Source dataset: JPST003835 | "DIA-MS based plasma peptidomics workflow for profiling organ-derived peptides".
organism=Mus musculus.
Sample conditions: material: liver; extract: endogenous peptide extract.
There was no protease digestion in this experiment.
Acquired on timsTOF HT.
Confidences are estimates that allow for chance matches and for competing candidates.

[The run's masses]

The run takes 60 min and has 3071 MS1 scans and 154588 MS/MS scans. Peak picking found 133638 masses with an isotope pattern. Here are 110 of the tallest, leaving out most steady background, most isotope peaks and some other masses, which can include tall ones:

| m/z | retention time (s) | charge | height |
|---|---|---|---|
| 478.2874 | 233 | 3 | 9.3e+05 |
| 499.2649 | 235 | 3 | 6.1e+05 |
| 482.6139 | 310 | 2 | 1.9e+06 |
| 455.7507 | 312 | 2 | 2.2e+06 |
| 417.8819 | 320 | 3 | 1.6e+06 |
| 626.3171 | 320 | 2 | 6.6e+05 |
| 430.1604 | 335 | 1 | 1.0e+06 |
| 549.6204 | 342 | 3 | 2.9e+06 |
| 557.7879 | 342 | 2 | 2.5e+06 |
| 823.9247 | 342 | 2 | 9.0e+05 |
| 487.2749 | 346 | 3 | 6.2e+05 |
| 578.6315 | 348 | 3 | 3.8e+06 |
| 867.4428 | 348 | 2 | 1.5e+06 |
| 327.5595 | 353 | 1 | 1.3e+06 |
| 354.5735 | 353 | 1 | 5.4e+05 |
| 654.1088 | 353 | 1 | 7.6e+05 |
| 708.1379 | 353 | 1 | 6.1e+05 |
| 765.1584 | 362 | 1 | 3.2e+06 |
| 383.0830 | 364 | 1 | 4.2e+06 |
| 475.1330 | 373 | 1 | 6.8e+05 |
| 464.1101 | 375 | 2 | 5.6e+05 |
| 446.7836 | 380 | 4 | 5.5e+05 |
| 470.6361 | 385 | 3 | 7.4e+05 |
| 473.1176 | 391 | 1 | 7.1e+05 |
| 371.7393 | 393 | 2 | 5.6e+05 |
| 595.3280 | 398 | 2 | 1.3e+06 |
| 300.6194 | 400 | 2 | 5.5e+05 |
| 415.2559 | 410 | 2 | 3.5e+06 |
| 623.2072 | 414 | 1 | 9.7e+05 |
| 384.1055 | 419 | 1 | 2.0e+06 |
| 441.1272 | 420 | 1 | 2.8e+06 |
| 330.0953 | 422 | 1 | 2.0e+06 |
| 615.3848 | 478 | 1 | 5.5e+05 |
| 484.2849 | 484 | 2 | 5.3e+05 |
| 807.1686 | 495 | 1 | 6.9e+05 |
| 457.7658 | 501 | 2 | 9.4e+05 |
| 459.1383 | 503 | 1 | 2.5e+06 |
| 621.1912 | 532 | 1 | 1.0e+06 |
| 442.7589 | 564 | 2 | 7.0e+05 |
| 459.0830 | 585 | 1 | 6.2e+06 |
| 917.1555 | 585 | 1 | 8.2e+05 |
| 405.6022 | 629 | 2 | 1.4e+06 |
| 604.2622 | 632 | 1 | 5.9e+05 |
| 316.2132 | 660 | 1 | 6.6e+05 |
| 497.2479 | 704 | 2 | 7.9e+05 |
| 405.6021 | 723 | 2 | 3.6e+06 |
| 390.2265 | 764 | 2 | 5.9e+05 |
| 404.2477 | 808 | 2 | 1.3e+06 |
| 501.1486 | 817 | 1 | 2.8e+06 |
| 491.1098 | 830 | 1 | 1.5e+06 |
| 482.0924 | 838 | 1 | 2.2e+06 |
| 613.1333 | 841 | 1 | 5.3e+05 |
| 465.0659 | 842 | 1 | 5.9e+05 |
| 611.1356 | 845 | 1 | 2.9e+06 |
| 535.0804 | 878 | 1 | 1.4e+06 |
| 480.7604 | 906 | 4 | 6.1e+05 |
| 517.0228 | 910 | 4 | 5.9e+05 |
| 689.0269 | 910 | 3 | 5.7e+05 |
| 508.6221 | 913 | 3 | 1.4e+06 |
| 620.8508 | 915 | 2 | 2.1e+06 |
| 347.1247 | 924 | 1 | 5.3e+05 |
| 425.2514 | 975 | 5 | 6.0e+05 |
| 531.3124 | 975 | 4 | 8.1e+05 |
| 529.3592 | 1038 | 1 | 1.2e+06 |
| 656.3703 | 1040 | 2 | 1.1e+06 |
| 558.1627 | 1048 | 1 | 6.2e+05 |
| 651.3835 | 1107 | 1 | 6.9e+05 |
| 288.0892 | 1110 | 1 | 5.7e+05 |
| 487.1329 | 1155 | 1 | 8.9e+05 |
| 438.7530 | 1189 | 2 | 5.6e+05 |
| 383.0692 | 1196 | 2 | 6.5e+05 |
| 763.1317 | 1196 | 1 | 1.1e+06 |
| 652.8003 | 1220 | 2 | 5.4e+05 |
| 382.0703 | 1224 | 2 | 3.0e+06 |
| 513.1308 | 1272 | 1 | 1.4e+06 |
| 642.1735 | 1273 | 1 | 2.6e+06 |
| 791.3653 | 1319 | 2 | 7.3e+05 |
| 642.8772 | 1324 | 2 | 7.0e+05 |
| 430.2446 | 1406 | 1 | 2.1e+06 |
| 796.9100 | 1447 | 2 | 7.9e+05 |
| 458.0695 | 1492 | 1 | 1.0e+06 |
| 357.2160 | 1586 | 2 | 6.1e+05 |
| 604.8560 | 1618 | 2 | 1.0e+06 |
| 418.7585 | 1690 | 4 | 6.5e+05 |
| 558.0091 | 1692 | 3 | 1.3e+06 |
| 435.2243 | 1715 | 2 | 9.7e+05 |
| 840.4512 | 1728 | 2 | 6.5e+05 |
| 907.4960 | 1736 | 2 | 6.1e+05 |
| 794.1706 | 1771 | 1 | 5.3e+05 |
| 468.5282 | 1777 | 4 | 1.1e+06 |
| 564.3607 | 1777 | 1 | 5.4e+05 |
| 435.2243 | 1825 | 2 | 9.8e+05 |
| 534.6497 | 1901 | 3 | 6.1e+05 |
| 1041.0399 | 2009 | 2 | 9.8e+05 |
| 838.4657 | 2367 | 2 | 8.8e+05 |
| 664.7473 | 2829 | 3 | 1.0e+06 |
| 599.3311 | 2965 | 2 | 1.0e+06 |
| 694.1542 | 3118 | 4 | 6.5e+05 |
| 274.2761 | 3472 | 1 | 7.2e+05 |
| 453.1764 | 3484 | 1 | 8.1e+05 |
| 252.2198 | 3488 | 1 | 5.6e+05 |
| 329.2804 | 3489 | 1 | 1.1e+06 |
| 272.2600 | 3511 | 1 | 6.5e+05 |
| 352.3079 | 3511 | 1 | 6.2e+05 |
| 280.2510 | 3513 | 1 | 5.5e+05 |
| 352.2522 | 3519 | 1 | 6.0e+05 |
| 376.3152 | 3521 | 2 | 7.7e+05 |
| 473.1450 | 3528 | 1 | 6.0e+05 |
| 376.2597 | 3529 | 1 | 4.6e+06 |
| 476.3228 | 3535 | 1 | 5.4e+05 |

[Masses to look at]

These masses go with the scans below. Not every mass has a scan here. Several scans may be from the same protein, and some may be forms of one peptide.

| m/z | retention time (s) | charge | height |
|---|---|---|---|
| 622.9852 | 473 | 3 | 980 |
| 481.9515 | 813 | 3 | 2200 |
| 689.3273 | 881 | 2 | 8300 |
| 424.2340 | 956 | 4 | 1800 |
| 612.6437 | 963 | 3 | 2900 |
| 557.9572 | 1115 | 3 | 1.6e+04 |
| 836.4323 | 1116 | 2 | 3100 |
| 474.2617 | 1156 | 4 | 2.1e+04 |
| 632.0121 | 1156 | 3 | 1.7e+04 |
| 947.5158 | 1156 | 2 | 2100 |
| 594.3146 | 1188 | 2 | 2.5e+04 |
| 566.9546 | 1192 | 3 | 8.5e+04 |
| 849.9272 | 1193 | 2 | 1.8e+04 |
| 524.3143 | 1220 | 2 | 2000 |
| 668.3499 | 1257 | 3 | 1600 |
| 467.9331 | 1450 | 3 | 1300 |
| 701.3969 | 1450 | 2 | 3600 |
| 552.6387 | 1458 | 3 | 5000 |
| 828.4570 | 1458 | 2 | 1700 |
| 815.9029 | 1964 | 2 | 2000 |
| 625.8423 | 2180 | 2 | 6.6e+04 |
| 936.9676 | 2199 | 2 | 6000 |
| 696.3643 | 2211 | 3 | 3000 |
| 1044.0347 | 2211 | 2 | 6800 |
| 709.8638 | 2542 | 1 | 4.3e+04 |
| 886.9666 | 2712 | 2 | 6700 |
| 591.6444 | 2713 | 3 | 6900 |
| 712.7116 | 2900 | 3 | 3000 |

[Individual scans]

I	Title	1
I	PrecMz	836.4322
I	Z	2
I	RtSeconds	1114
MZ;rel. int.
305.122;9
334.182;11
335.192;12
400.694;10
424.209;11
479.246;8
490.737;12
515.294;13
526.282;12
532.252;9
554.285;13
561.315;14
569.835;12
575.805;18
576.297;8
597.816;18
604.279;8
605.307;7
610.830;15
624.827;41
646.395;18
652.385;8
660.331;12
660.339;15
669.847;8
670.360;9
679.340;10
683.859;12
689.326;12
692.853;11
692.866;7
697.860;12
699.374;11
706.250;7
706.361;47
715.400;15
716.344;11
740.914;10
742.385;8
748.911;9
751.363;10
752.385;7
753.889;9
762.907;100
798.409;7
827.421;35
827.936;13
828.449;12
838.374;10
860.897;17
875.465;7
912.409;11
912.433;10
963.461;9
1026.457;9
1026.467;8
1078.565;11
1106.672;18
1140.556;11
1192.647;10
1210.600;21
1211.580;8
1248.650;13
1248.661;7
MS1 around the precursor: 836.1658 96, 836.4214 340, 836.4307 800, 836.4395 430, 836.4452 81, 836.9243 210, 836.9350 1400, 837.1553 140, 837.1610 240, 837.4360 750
Peak assignments:
424.209,y3 +YLE
660.339,y5 +HV
912.433,y7 +DH
1026.467,y8 +N
1210.600,y10 +AL
669.847,y11 2+ +K
334.182,b3 +AVY
646.395,b6 +KAL
875.465,b8 +ND
1248.650,b11 +HHV
624.827,b11 2+
706.361,b12 2+ +Y
762.907,b13 2+ +L
515.294,b5-H2O
697.860,b12-NH3 2+
753.889,b13-H2O 2+
827.421,precursor-H2O 2+
Candidate: AVYKALNDHHVYLE
Assignment confidence: secure
Could also be: none found
Protein: Fructose-bisphosphate aldolase B (Aldob, Q91Y97)

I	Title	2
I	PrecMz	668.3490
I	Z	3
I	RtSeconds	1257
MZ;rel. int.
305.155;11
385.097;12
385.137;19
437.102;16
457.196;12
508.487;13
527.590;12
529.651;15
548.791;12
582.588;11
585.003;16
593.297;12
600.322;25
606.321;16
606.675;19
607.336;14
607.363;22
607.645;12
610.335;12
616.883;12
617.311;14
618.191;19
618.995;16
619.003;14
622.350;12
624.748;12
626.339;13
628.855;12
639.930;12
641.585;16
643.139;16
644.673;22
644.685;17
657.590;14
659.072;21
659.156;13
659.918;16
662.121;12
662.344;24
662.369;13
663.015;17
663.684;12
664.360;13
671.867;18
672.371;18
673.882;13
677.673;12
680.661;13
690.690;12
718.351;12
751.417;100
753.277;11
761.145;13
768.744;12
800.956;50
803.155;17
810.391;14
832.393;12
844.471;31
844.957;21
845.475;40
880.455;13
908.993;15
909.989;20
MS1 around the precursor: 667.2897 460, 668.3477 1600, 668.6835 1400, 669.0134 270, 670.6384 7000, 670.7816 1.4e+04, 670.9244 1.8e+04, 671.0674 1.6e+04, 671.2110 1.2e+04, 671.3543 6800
Peak assignments:
751.417,y13 2+
800.956,y14 2+ +V
844.471,y15 2+ +S
908.993,y16 2+ +E
644.673,y17 3+ +D
385.137,b4-H2O
662.344,precursor-H2O 3+
Candidate: ADESVGTMGNRLQRIKVE
Assignment confidence: probable
Could also be: none found
Protein: Fructose-bisphosphate aldolase B (Aldob, Q91Y97)

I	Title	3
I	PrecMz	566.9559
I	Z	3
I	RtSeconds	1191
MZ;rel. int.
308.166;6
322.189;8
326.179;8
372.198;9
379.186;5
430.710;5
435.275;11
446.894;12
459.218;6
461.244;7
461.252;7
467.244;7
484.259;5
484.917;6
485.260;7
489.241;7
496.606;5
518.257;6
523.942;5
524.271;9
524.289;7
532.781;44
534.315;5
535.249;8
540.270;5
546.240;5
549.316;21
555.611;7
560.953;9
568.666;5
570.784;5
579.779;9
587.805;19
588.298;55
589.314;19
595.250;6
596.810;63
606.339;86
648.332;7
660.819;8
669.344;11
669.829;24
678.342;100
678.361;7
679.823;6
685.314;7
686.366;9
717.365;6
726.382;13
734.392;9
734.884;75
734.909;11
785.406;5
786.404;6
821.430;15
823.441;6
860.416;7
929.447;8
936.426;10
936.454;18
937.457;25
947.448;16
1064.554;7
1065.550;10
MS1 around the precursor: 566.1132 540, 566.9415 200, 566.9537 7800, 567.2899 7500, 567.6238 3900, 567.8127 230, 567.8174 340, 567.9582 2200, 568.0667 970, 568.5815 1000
Peak assignments:
322.189,y2 +FR
435.275,y3 +L
549.316,y4 +N
606.339,y5 +G
734.392,y6 +Q
821.430,y7 +S
936.454,y8 +D
1064.554,y9 +K
532.781,y9 2+
596.810,y10 2+ +Q
678.342,y11 2+ +Y
734.884,y12 2+ +L
785.406,y13 2+ +T
523.942,y13 3+
589.314,y5-NH3
717.365,y6-NH3
524.271,y9-NH3 2+
587.805,y10-H2O 2+
588.298,y10-NH3 2+
669.829,y11-NH3 2+
489.241,b4-H2O
860.416,b7-H2O
430.710,b7-H2O 2+
947.448,b8-H2O
560.953,precursor-H2O 3+
459.218,int. QKDS
535.249,int. YQKD
Candidate: ETLYQKDSQGNLFR
Assignment confidence: secure
Could also be: none found
Protein: Fructose-bisphosphate aldolase B (Aldob, Q91Y97)

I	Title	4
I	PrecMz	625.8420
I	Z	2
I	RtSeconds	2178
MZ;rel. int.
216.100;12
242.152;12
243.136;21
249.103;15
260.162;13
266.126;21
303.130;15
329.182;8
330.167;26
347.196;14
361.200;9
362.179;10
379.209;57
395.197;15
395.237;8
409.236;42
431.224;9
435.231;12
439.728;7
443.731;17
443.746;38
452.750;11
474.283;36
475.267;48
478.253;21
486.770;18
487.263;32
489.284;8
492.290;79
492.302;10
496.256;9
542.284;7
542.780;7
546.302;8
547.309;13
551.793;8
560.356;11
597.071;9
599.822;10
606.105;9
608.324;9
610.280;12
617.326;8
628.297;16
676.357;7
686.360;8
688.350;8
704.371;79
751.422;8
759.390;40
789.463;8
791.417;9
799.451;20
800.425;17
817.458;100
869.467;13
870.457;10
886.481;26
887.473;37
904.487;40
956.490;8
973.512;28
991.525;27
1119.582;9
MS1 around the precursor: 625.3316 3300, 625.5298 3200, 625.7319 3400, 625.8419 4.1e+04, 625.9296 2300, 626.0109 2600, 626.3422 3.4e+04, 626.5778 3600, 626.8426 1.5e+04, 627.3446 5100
Peak assignments:
260.162,y2 +QL
347.196,y3 +S
547.309,y5 +LS
759.390,y7 +PD
266.126,b2 +QH
379.209,b3 +L
492.290,b4 +L
704.371,b6 +PD
817.458,b7 +L
409.236,b7 2+
904.487,b8 +S
452.750,b8 2+
991.525,b9 +S
496.256,b9 2+
1119.582,b10 +Q
242.152,y2-H2O
243.136,y2-NH3
329.182,y3-H2O
330.167,y3-NH3
249.103,b2-NH3
361.200,b3-H2O
362.179,b3-NH3
474.283,b4-H2O
475.267,b4-NH3
686.360,b6-H2O
799.451,b7-H2O
800.425,b7-NH3
886.481,b8-H2O
887.473,b8-NH3
443.746,b8-H2O 2+
973.512,b9-H2O
487.263,b9-H2O 2+
789.463,a7
617.326,precursor-NH3 2+
216.100,int. SQ
303.130,int. SSQ
628.297,int. PDLSSQ
Candidate: QHLLPDLSSQL
Assignment confidence: secure
Could also be: none found
Protein: Bile acid-CoA:amino acid N-acyltransferase (Baat, Q91X34)

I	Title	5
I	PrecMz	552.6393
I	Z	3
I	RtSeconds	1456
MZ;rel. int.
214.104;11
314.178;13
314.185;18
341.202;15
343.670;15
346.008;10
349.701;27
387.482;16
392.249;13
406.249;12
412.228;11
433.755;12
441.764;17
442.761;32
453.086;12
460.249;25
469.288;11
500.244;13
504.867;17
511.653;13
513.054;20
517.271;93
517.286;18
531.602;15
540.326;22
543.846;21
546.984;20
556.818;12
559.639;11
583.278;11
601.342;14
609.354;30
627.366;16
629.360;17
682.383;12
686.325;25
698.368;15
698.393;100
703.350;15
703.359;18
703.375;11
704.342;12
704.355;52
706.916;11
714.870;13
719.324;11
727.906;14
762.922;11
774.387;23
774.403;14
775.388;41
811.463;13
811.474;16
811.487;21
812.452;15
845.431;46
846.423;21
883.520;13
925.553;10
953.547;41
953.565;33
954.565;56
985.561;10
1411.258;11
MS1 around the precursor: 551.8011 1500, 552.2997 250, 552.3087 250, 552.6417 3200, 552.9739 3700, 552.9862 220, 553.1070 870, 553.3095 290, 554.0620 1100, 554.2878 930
Peak assignments:
460.249,y5
517.271,y6 +G
703.350,y7 +W
774.387,y8 +A
845.431,y9 +A
714.870,y15 2+
469.288,b4
540.326,b5 +A
627.366,b6 +S
314.185,b6 2+
698.393,b7 +A
349.701,b7 2+
811.474,b8 +L
406.249,b8 2+
441.764,b9 2+ +A
953.547,b10 +A
500.244,y6-NH3
686.325,y7-NH3
343.670,y7-NH3 2+
609.354,b6-H2O
682.383,b14-H2O 2+
925.553,a10
Candidate: RALQASALAAWGGKAAN
Assignment confidence: secure
Could also be: none found
Protein: Fructose-bisphosphate aldolase B (Aldob, Q91Y97)

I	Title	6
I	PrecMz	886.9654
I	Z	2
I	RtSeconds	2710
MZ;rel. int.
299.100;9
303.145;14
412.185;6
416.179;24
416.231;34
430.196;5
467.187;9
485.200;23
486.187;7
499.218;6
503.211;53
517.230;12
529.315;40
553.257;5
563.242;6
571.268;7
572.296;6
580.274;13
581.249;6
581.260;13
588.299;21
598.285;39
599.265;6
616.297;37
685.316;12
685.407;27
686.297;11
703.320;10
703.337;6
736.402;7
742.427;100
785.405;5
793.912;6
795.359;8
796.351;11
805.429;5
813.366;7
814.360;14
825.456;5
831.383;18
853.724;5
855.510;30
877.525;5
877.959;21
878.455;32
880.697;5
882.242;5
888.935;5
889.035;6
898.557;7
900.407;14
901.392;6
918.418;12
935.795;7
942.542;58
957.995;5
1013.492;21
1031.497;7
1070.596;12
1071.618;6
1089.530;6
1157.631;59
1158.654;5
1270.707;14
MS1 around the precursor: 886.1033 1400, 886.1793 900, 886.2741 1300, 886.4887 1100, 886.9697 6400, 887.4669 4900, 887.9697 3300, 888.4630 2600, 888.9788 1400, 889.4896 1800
Peak assignments:
303.145,y2 +FH
416.231,y3 +L
529.315,y4 +I
685.407,y6 +GV
742.427,y7 +G
855.510,y8 +I
942.542,y9 +S
1070.596,y10 +Q
1157.631,y11 +S
1270.707,y12 +I
736.402,y14 2+ +NS
793.912,y15 2+ +D
416.179,b4
503.211,b5 +S
616.297,b6 +I
703.320,b7 +S
831.383,b8 +Q
918.418,b9 +S
1031.497,b10 +I
785.405,y15-NH3 2+
485.200,b5-H2O
486.187,b5-NH3
598.285,b6-H2O
599.265,b6-NH3
685.316,b7-H2O
686.297,b7-NH3
813.366,b8-H2O
814.360,b8-NH3
900.407,b9-H2O
901.392,b9-NH3
1013.492,b10-H2O
588.299,a6
877.959,precursor-H2O 2+
878.455,precursor-NH3 2+
430.196,int. DNSI
Candidate: SVDNSISQSIGGVILFH
Assignment confidence: secure
Could also be: none found
Protein: Fructose-bisphosphate aldolase B (Aldob, Q91Y97)

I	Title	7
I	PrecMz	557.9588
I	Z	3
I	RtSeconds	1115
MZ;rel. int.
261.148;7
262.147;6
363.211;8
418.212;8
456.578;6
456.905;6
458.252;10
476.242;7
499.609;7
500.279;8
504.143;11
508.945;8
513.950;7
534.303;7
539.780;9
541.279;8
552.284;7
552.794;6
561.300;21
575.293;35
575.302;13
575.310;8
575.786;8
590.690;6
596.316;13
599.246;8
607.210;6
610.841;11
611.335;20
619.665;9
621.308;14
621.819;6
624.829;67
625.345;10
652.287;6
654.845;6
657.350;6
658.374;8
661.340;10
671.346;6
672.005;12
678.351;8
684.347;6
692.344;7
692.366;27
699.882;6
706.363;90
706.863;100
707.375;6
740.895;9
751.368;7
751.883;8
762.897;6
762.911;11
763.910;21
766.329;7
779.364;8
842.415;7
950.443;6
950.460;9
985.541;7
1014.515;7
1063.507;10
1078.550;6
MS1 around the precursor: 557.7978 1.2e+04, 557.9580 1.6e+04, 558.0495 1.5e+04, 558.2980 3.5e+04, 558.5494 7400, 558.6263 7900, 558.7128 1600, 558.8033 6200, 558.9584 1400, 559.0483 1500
The same neutral mass as scan 1, in a different charge state and at about the same time. The peaks in common include scan 1's b11 2+, b12 2+ and b13 2+.
Peak assignments:
261.148,y2 +LE
751.368,y12 2+
575.293,b10 2+
624.829,b11 2+ +V
706.363,b12 2+ +Y
762.897,b13 2+ +L
661.340,y11-NH3 2+
552.284,precursor-NH3 3+
706.863,b12 2+ 13C
Candidate: AVYKALNDHHVYLE
Assignment confidence: probable
Could also be: none found
Protein: Fructose-bisphosphate aldolase B (Aldob, Q91Y97)

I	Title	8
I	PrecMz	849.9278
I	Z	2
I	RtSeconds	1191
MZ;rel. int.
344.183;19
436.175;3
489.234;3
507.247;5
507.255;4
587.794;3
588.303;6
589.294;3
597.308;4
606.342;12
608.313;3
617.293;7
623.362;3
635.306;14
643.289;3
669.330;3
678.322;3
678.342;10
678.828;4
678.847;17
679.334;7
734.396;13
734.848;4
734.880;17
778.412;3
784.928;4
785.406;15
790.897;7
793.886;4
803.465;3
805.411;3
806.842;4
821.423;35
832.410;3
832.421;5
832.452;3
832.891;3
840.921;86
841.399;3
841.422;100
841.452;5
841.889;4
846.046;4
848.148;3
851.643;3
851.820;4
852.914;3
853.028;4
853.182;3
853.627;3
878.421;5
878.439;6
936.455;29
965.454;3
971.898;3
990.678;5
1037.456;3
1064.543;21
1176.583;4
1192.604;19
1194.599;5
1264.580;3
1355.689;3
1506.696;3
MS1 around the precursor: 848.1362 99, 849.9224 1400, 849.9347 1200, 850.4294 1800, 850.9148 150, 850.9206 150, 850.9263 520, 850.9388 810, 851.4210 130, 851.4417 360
Same neutral mass as scan 3, in a different charge state and at about the same time. The peaks in common include that scan's y5, y6, y7, y8, y9, y11 2+, y12 2+ and y13 2+.
Peak assignments:
606.342,y5
734.396,y6 +Q
821.423,y7 +S
936.455,y8 +D
1064.543,y9 +K
1192.604,y10 +Q
1355.689,y11 +Y
678.342,y11 2+
734.880,y12 2+ +L
785.406,y13 2+ +T
344.183,b3 +ETL
507.247,b4 +Y
635.306,b5 +Q
878.421,b7 +KD
965.454,b8 +S
1264.580,b11 +QGN
587.794,y10-H2O 2+
588.303,y10-NH3 2+
669.330,y11-H2O 2+
489.234,b4-H2O
617.293,b5-H2O
840.921,precursor-H2O 2+
841.422,precursor-NH3 2+
Candidate: ETLYQKDSQGNLFR
Assignment confidence: secure
Could also be: none found
Protein: Fructose-bisphosphate aldolase B (Aldob, Q91Y97)

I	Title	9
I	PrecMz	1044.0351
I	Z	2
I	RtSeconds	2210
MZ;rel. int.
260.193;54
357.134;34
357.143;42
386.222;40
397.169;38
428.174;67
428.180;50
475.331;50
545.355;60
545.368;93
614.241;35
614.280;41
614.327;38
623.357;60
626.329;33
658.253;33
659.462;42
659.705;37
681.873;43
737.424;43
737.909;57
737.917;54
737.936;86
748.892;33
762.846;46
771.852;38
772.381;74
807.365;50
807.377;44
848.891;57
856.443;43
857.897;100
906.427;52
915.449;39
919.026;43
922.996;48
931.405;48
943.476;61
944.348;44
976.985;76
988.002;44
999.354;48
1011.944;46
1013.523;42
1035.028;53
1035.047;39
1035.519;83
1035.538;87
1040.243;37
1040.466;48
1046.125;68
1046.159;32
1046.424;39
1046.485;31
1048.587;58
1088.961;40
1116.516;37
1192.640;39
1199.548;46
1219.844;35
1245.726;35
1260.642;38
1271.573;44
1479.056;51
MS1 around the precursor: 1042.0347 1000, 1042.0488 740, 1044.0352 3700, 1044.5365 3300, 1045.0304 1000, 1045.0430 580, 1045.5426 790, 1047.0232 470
Peak assignments:
260.193,y2 +LK
545.368,y5 +ATL
1245.726,y11
623.357,y11 2+
737.424,y13 2+ +LD
922.996,y18 2+
357.143,b4
428.180,b5 +A
614.241,b7 +AD
614.280,b12 2+
771.852,b15 2+ +SDI
807.377,b16 2+ +A
857.897,b17 2+ +T
762.846,b15-H2O 2+
848.891,b17-H2O 2+
1035.028,precursor-H2O 2+
1035.519,precursor-NH3 2+
1035.538,precursor-H2O 2+ 13C
Candidate: (+42.01)-AEGGAADLDTQRSDIATLLK
Assignment confidence: secure
Could also be: none found
Protein: Ubiquitin carboxyl-terminal hydrolase 15 (Usp15, Q8R5H1)

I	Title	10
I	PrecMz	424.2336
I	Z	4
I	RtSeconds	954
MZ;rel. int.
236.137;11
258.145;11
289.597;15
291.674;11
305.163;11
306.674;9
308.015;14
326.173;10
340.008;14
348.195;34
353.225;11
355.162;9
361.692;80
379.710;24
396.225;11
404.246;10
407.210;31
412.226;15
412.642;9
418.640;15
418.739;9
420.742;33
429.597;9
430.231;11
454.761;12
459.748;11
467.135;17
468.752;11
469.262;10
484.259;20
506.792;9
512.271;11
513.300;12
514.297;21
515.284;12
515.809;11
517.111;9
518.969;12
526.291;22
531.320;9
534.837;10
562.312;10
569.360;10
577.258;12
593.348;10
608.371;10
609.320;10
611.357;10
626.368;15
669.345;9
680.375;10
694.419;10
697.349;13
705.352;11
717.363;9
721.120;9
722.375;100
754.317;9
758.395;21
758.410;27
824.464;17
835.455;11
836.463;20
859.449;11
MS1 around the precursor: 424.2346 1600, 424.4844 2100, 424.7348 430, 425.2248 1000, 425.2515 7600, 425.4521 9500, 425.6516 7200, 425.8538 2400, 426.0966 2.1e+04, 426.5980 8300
Peak assignments:
404.246,y3 +KKE
758.410,y6 +PEQ
379.710,y6 2+
859.449,y7 +T
430.231,y7 2+
407.210,b3 +(+42.01)-AHR
326.173,b5 2+ +FP
722.375,b6 +A
361.692,b6 2+
835.455,b7 +L
468.752,b8 2+ +T
258.145,y2-H2O
514.297,y4-H2O
515.284,y4-NH3
562.312,y10-NH3 2+
705.352,b6-NH3
459.748,b8-H2O 2+
355.162,int. PEQ
611.357,int. PEQKK
Candidate: (+42.01)-AHRFPALTPEQKKE
Assignment confidence: probable
Could also be: none found
Protein: Fructose-bisphosphate aldolase B (Aldob, Q91Y97)

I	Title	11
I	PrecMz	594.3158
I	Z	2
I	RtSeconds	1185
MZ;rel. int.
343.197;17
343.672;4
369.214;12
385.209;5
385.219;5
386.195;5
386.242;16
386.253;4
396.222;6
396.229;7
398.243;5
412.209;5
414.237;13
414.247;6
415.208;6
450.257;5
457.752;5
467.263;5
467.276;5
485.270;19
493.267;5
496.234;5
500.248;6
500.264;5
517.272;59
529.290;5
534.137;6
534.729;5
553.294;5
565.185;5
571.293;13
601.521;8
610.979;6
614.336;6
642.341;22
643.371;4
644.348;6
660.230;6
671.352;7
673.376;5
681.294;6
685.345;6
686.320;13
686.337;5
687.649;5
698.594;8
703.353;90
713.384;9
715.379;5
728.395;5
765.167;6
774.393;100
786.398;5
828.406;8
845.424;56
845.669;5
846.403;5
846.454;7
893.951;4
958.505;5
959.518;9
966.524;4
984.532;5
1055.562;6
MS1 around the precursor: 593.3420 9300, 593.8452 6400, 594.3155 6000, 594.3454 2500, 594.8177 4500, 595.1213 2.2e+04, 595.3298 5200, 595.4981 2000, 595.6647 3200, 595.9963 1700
Relative to scan 5, the neutral mass is about 468.28 Da lighter. The peaks in common include scan 5's y6, y7, y8 and y9. Shifted by that mass: that scan's b8 to 343.197 (b4 here), b10 to 485.270 (b6 here).
Peak assignments:
517.272,y6
703.353,y7 +W
774.393,y8 +A
845.424,y9 +A
958.505,y10 +L
343.197,b4
414.237,b5 +A
485.270,b6 +A
671.352,b7 +W
984.532,b11
1055.562,b12 +A
385.219,y4-H2O
500.248,y6-NH3
686.320,y7-NH3
343.672,y7-NH3 2+
828.406,y9-NH3
396.222,b5-H2O
467.263,b6-H2O
966.524,b11-H2O
386.242,a5
Candidate: ASALAAWGGKAAN
Assignment confidence: secure
Could also be: none found
Protein: Fructose-bisphosphate aldolase B (Aldob, Q91Y97)

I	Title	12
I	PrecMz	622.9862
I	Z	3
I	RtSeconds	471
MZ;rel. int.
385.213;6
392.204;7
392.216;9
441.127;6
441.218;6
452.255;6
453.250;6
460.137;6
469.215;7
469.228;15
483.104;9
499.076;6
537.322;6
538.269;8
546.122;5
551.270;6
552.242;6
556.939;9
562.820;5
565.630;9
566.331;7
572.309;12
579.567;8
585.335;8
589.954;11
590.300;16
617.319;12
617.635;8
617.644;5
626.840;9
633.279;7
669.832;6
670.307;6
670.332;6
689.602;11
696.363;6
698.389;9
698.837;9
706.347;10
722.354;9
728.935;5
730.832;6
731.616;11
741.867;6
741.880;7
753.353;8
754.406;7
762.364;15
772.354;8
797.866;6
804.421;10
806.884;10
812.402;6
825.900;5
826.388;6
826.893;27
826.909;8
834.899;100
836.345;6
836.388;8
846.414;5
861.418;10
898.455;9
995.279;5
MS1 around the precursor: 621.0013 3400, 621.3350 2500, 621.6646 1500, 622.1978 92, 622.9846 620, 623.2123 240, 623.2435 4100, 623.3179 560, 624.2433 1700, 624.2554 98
Peak assignments:
469.215,y4
392.204,y7 2+ +SKV
626.840,y11 2+
741.867,y13 2+ +DD
834.899,y15 2+ +GE
556.939,y15 3+
589.954,y16 3+ +V
797.866,y14-NH3 2+
825.900,y15-H2O 2+
826.388,y15-NH3 2+
Candidate: VVGEDDKNLNSKVHANQ
Assignment confidence: probable
Could also be: none found
Protein: Bile acid-CoA:amino acid N-acyltransferase (Baat, Q91X34)

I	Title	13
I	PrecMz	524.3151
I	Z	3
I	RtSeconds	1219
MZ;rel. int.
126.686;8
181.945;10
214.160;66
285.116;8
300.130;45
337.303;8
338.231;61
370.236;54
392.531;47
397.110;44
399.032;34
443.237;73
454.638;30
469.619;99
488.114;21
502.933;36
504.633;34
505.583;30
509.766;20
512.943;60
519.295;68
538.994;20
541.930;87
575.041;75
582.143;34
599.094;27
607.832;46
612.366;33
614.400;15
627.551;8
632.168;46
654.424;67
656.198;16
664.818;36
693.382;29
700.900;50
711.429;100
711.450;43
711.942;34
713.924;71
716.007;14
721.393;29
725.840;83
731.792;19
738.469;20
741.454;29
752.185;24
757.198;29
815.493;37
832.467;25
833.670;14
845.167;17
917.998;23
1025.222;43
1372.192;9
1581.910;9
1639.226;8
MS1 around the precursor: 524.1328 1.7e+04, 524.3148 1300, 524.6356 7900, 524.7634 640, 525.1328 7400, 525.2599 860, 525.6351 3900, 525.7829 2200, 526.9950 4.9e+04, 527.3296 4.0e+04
Peak assignments: nothing assigned
Candidate: not identified

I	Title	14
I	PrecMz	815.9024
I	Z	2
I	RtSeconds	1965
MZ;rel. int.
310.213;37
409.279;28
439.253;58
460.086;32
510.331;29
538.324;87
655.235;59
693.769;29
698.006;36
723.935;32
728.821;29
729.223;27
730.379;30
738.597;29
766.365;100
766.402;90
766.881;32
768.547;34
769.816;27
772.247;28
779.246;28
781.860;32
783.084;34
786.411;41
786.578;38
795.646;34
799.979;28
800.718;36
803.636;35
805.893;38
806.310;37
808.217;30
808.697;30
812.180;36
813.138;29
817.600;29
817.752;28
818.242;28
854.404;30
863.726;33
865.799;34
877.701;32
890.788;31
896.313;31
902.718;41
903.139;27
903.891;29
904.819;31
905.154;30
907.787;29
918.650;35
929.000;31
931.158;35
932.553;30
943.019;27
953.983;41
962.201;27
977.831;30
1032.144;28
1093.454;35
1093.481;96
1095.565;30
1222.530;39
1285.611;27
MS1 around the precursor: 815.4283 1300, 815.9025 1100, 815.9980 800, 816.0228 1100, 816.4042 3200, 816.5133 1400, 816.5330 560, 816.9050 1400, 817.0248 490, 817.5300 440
Peak assignments:
655.235,y6
1093.481,y10
1222.530,y11 +E
766.365,y14 2+ +PIV
310.213,b3 +VPI
409.279,b4 +V
538.324,b5 +E
510.331,a5
Candidate: VPIVEPEVLPDGDHD
Assignment confidence: probable
Could also be: none found
Protein: Fructose-bisphosphate aldolase B (Aldob, Q91Y97)

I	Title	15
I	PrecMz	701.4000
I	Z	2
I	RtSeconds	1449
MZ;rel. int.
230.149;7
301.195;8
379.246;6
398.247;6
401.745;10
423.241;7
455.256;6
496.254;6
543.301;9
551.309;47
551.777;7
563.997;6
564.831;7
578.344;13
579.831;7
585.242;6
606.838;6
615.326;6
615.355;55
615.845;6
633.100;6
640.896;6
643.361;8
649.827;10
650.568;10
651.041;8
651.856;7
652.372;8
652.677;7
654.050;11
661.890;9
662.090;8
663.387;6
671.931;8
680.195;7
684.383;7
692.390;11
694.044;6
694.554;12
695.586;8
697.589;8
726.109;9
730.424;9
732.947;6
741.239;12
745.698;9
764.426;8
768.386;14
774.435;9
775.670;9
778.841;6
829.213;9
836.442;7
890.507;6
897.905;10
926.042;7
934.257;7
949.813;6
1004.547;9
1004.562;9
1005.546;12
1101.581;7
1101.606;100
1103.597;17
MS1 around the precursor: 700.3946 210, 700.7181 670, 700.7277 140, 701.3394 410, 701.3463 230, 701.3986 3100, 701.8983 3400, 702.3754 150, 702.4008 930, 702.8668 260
Peak assignments:
890.507,y8
1004.547,y10 +GG
1101.606,y11 +P
551.309,y11 2+
615.355,y12 2+ +K
398.247,b4
455.256,b5 +G
578.344,b12 2+
606.838,y12-NH3 2+
692.390,precursor-H2O 2+
Candidate: ATKPGGGALVFREV
Assignment confidence: probable
Could also be: none found
Protein: N-acetylgalactosamine kinase (Galk2, Q68FH4)

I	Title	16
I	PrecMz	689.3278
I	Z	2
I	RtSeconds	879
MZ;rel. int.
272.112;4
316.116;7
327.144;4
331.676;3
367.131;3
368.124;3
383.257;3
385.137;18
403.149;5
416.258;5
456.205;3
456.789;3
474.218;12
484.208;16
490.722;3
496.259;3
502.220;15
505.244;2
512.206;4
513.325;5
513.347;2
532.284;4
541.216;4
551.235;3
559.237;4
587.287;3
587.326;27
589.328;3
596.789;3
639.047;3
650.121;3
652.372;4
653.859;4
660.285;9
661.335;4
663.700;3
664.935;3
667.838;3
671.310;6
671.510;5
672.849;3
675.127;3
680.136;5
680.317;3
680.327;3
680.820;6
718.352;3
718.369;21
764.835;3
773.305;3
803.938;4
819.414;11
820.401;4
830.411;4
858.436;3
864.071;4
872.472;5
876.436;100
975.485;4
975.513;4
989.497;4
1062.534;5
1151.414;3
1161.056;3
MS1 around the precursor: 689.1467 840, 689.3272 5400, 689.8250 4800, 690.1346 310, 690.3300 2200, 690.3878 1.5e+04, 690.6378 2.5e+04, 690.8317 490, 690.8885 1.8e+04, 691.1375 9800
Peak assignments:
416.258,y3 +RLQ
587.326,y5 +GN
718.369,y6 +M
819.414,y7 +T
876.436,y8 +G
975.513,y9 +V
1062.534,y10 +S
316.116,b3 +ADE
403.149,b4 +S
502.220,b5 +V
559.237,b6 +G
660.285,b7 +T
858.436,y8-H2O
587.287,y11-H2O 2+
385.137,b4-H2O
484.208,b5-H2O
541.216,b6-H2O
773.305,b8-H2O
551.235,b11-NH3 2+
474.218,a5
680.317,precursor-H2O 2+
680.820,precursor-NH3 2+
Candidate: ADESVGTMGNRLQ
Assignment confidence: secure
Could also be: none found
Protein: Fructose-bisphosphate aldolase B (Aldob, Q91Y97)

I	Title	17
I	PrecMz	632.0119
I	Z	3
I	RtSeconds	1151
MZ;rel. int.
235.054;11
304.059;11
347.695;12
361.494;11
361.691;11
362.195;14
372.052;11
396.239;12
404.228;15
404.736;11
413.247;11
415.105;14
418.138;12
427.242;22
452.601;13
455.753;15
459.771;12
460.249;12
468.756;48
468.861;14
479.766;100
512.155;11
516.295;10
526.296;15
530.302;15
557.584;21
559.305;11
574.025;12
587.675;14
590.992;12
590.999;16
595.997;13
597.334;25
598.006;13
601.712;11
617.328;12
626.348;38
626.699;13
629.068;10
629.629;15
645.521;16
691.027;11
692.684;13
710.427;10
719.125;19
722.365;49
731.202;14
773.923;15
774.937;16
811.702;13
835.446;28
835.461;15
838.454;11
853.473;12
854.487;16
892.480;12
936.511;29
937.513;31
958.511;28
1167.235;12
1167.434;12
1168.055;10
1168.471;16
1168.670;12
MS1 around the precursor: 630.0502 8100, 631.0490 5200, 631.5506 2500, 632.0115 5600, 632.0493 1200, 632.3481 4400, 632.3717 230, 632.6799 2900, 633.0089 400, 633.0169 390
Relative to scan 10, this peptide measures about 200.11 Da heavier. Recurring here: scan 10's b6, b6 2+, b7 and b8 2+. Moved by the same mass, divided by the ion's charge: scan 10's y6 to 958.511 (y8 here), y6 2+ to 479.766 (y8 2+ here).
Peak assignments:
958.511,y8
479.766,y8 2+
722.365,b6
361.691,b6 2+
835.461,b7 +L
936.511,b8 +T
468.756,b8 2+
773.923,b13 2+
838.454,b14 2+ +E
460.249,b8-NH3 2+
626.348,precursor-NH3 3+
937.513,b8 13C
Candidate: (+42.01)-AHRFPALTPEQKKELS
Assignment confidence: probable
Could also be: none found
Protein: Fructose-bisphosphate aldolase B (Aldob, Q91Y97)

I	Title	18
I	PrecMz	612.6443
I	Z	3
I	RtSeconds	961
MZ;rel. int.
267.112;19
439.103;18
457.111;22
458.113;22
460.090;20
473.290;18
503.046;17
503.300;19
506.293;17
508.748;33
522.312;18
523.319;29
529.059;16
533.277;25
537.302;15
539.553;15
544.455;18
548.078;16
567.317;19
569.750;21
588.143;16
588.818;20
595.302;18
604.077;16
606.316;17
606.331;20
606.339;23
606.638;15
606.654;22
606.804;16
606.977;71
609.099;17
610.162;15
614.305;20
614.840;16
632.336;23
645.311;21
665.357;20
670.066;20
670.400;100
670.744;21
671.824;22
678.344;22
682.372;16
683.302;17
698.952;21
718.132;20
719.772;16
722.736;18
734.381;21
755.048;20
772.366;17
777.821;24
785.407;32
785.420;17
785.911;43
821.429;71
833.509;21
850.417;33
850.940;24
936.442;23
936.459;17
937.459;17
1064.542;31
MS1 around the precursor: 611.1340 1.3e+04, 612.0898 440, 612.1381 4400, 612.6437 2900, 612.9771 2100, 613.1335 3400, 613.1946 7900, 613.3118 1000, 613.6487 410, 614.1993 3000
Against scan 3, the neutral mass is about 137.07 Da heavier. Shared peaks include that scan's y5, y7, y8, y9, y11 2+ and y13 2+.
Peak assignments:
606.339,y5
821.429,y7 +SQ
936.459,y8 +D
1064.542,y9 +K
678.344,y11 2+ +YQ
785.407,y13 2+ +TL
267.112,b2 +HE
772.366,b6
606.638,precursor-H2O 3+
785.911,y13 2+ 13C
937.459,y8 13C
Candidate: HETLYQKDSQGNLFR
Assignment confidence: secure
Could also be: none found
Protein: Fructose-bisphosphate aldolase B (Aldob, Q91Y97)

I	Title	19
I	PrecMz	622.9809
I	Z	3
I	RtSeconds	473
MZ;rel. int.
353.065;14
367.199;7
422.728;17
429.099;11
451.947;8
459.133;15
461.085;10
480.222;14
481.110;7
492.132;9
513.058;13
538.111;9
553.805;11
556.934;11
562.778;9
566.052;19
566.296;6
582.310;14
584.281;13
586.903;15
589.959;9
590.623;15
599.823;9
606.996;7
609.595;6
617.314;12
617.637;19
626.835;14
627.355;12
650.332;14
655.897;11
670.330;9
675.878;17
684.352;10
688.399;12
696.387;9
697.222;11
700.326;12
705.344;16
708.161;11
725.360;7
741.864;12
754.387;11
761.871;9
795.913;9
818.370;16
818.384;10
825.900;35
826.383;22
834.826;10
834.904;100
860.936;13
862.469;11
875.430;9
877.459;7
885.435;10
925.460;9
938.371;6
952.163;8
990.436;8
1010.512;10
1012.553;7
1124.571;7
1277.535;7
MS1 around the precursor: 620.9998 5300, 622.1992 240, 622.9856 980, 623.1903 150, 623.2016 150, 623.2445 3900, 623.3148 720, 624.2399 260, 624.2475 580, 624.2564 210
The same precursor as scan 12 and at about the same time. Shared peaks include scan 12's y11 2+, y13 2+, y15 2+, y15 3+ and y16 3+.
Peak assignments:
696.387,y6
1124.571,y10
626.835,y11 2+ +K
684.352,y12 2+ +D
741.864,y13 2+ +D
834.904,y15 2+ +GE
556.934,y15 3+
589.959,y16 3+ +V
650.332,b12 2+
860.936,b16 2+
825.900,y15-H2O 2+
826.383,y15-NH3 2+
875.430,y16-H2O 2+
367.199,b4-H2O
725.360,b7-H2O
617.314,precursor-NH3 3+
Candidate: VVGEDDKNLNSKVHANQ
Assignment confidence: secure
Could also be: none found
Protein: Bile acid-CoA:amino acid N-acyltransferase (Baat, Q91X34)

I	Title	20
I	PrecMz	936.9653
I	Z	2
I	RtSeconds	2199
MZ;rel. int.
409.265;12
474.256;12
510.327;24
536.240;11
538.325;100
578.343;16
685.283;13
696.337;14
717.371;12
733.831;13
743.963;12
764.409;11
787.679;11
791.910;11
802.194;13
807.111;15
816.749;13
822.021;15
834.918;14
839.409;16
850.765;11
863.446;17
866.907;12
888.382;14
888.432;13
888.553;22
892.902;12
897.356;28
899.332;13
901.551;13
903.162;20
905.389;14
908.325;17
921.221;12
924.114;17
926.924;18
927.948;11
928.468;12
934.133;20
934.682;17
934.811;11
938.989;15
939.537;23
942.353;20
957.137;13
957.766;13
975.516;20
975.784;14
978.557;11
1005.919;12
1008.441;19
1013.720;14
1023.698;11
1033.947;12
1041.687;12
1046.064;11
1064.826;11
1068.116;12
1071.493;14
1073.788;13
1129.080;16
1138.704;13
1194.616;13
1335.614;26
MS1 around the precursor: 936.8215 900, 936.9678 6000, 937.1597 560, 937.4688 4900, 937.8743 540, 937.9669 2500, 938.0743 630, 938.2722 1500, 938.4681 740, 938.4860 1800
Compared with scan 14, the neutral mass is about 242.13 Da heavier. Shared peaks include scan 14's b5. Shifted by that mass: scan 14's y6 to 897.356 (y8 here), y10 to 1335.614 (y12 here).
Peak assignments:
685.283,y6
897.356,y8 +PD
1335.614,y12
538.325,b5
764.409,b7 +PE
863.446,b16 2+
927.948,precursor-H2O 2+
928.468,precursor-NH3 2+
Candidate: VPIVEPEVLPDGDHDLE
Assignment confidence: probable
Could also be: none found
Protein: Fructose-bisphosphate aldolase B (Aldob, Q91Y97)

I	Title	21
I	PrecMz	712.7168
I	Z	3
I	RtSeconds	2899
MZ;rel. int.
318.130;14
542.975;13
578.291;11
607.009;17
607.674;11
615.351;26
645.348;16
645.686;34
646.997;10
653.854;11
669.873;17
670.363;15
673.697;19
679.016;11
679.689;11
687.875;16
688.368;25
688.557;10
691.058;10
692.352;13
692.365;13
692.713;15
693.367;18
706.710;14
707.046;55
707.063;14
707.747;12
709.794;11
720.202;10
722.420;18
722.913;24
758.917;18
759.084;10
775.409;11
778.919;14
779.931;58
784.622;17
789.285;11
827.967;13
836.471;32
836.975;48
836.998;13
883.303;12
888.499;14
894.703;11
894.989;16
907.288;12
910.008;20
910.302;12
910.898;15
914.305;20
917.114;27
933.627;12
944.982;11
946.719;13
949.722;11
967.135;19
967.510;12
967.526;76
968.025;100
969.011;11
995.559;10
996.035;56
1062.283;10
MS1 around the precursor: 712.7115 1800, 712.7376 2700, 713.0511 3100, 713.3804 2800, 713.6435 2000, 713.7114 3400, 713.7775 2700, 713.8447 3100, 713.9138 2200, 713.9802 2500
Peak assignments:
615.351,y11 2+
722.420,y13 2+ +TI
779.931,y14 2+ +D
836.471,y15 2+ +L
910.008,y16 2+ +F
607.009,y16 3+
967.526,y17 2+ +D
645.348,y17 3+
318.130,b3 +TTD
827.967,y15-NH3 2+
706.710,precursor-H2O 3+
707.046,precursor-NH3 3+
645.686,y17 3+ 13C
836.975,y15 2+ 13C
968.025,y17 2+ 13C
Candidate: TTDFLDTIKSNLDRALGKQ
Assignment confidence: probable
Could also be: none found
Protein: Isocitrate dehydrogenase [NADP], mitochondrial (Idh2, P54071)

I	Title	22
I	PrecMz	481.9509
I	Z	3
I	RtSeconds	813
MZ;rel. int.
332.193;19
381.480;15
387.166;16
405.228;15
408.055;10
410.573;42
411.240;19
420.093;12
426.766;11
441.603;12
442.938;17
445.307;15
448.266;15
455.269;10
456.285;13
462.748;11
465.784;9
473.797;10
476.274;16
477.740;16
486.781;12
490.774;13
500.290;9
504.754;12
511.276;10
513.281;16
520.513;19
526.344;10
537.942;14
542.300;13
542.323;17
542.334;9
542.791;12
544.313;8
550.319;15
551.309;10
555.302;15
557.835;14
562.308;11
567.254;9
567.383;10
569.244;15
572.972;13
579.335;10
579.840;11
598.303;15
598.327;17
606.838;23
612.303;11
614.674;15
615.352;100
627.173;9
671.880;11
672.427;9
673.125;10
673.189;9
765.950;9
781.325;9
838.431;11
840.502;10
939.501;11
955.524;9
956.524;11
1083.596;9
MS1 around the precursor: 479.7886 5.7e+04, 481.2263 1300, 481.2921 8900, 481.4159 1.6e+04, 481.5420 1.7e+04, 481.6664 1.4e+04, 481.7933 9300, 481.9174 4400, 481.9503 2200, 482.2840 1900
Peak assignments:
332.193,y3 +GKQ
672.427,y6 +RAL
551.309,y10 2+
615.352,y11 2+ +K
410.573,y11 3+
448.266,y12 3+ +I
544.313,b5
500.290,b9 2+
1083.596,y10-H2O
542.300,y10-H2O 2+
542.791,y10-NH3 2+
606.838,y11-NH3 2+
476.274,precursor-NH3 3+
Candidate: TIKSNLDRALGKQ
Assignment confidence: secure
Could also be: none found
Protein: Isocitrate dehydrogenase [NADP], mitochondrial (Idh2, P54071)

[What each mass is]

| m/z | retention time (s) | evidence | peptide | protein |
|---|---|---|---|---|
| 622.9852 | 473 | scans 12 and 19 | VVGEDDKNLNSKVHANQ | Baat |
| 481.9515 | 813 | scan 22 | TIKSNLDRALGKQ | Idh2 |
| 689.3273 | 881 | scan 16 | ADESVGTMGNRLQ | Aldob |
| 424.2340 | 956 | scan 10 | (+42.01)-AHRFPALTPEQKKE | Aldob |
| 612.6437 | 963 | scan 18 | HETLYQKDSQGNLFR | Aldob |
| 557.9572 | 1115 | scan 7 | AVYKALNDHHVYLE | Aldob |
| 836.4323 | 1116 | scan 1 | AVYKALNDHHVYLE | Aldob |
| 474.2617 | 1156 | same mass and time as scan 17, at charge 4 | (+42.01)-AHRFPALTPEQKKELS | Aldob |
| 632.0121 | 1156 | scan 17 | (+42.01)-AHRFPALTPEQKKELS | Aldob |
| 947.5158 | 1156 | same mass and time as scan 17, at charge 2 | (+42.01)-AHRFPALTPEQKKELS | Aldob |
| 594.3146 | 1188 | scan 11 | ASALAAWGGKAAN | Aldob |
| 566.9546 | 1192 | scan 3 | ETLYQKDSQGNLFR | Aldob |
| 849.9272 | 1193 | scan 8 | ETLYQKDSQGNLFR | Aldob |
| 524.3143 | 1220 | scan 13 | no label | - |
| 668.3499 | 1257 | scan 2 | ADESVGTMGNRLQRIKVE | Aldob |
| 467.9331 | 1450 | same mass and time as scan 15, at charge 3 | ATKPGGGALVFREV | Galk2 |
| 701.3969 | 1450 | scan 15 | ATKPGGGALVFREV | Galk2 |
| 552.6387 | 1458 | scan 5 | RALQASALAAWGGKAAN | Aldob |
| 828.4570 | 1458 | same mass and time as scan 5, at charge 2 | RALQASALAAWGGKAAN | Aldob |
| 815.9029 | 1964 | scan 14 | VPIVEPEVLPDGDHD | Aldob |
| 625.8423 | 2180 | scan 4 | QHLLPDLSSQL | Baat |
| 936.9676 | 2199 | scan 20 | VPIVEPEVLPDGDHDLE | Aldob |
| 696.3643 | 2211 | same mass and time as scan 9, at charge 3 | (+42.01)-AEGGAADLDTQRSDIATLLK | Usp15 |
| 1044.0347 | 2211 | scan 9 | (+42.01)-AEGGAADLDTQRSDIATLLK | Usp15 |
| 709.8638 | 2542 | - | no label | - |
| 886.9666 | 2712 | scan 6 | SVDNSISQSIGGVILFH | Aldob |
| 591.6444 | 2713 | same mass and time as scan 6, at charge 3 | SVDNSISQSIGGVILFH | Aldob |
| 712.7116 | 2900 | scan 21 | TTDFLDTIKSNLDRALGKQ | Idh2 |

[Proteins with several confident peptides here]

- Scans 1, 2, 3, 5, 6, 7, 8, 10, 11, 14, 16, 17, 18 and 20: 12 peptides of Fructose-bisphosphate aldolase B (Aldob, Q91Y97). These scans cover residues 2-17, 33-50, 65-95, 184-200, 212-225 and 304-320 of its 364 residues.
- Scans 4, 12 and 19: 2 peptides of Bile acid-CoA:amino acid N-acyltransferase (Baat, Q91X34). These scans cover residues 323-339 and 410-420 of its 420 residues.
- Scans 21 and 22: 2 peptides of Isocitrate dehydrogenase [NADP], mitochondrial (Idh2, P54071). These scans cover residues 434-452 of its 452 residues.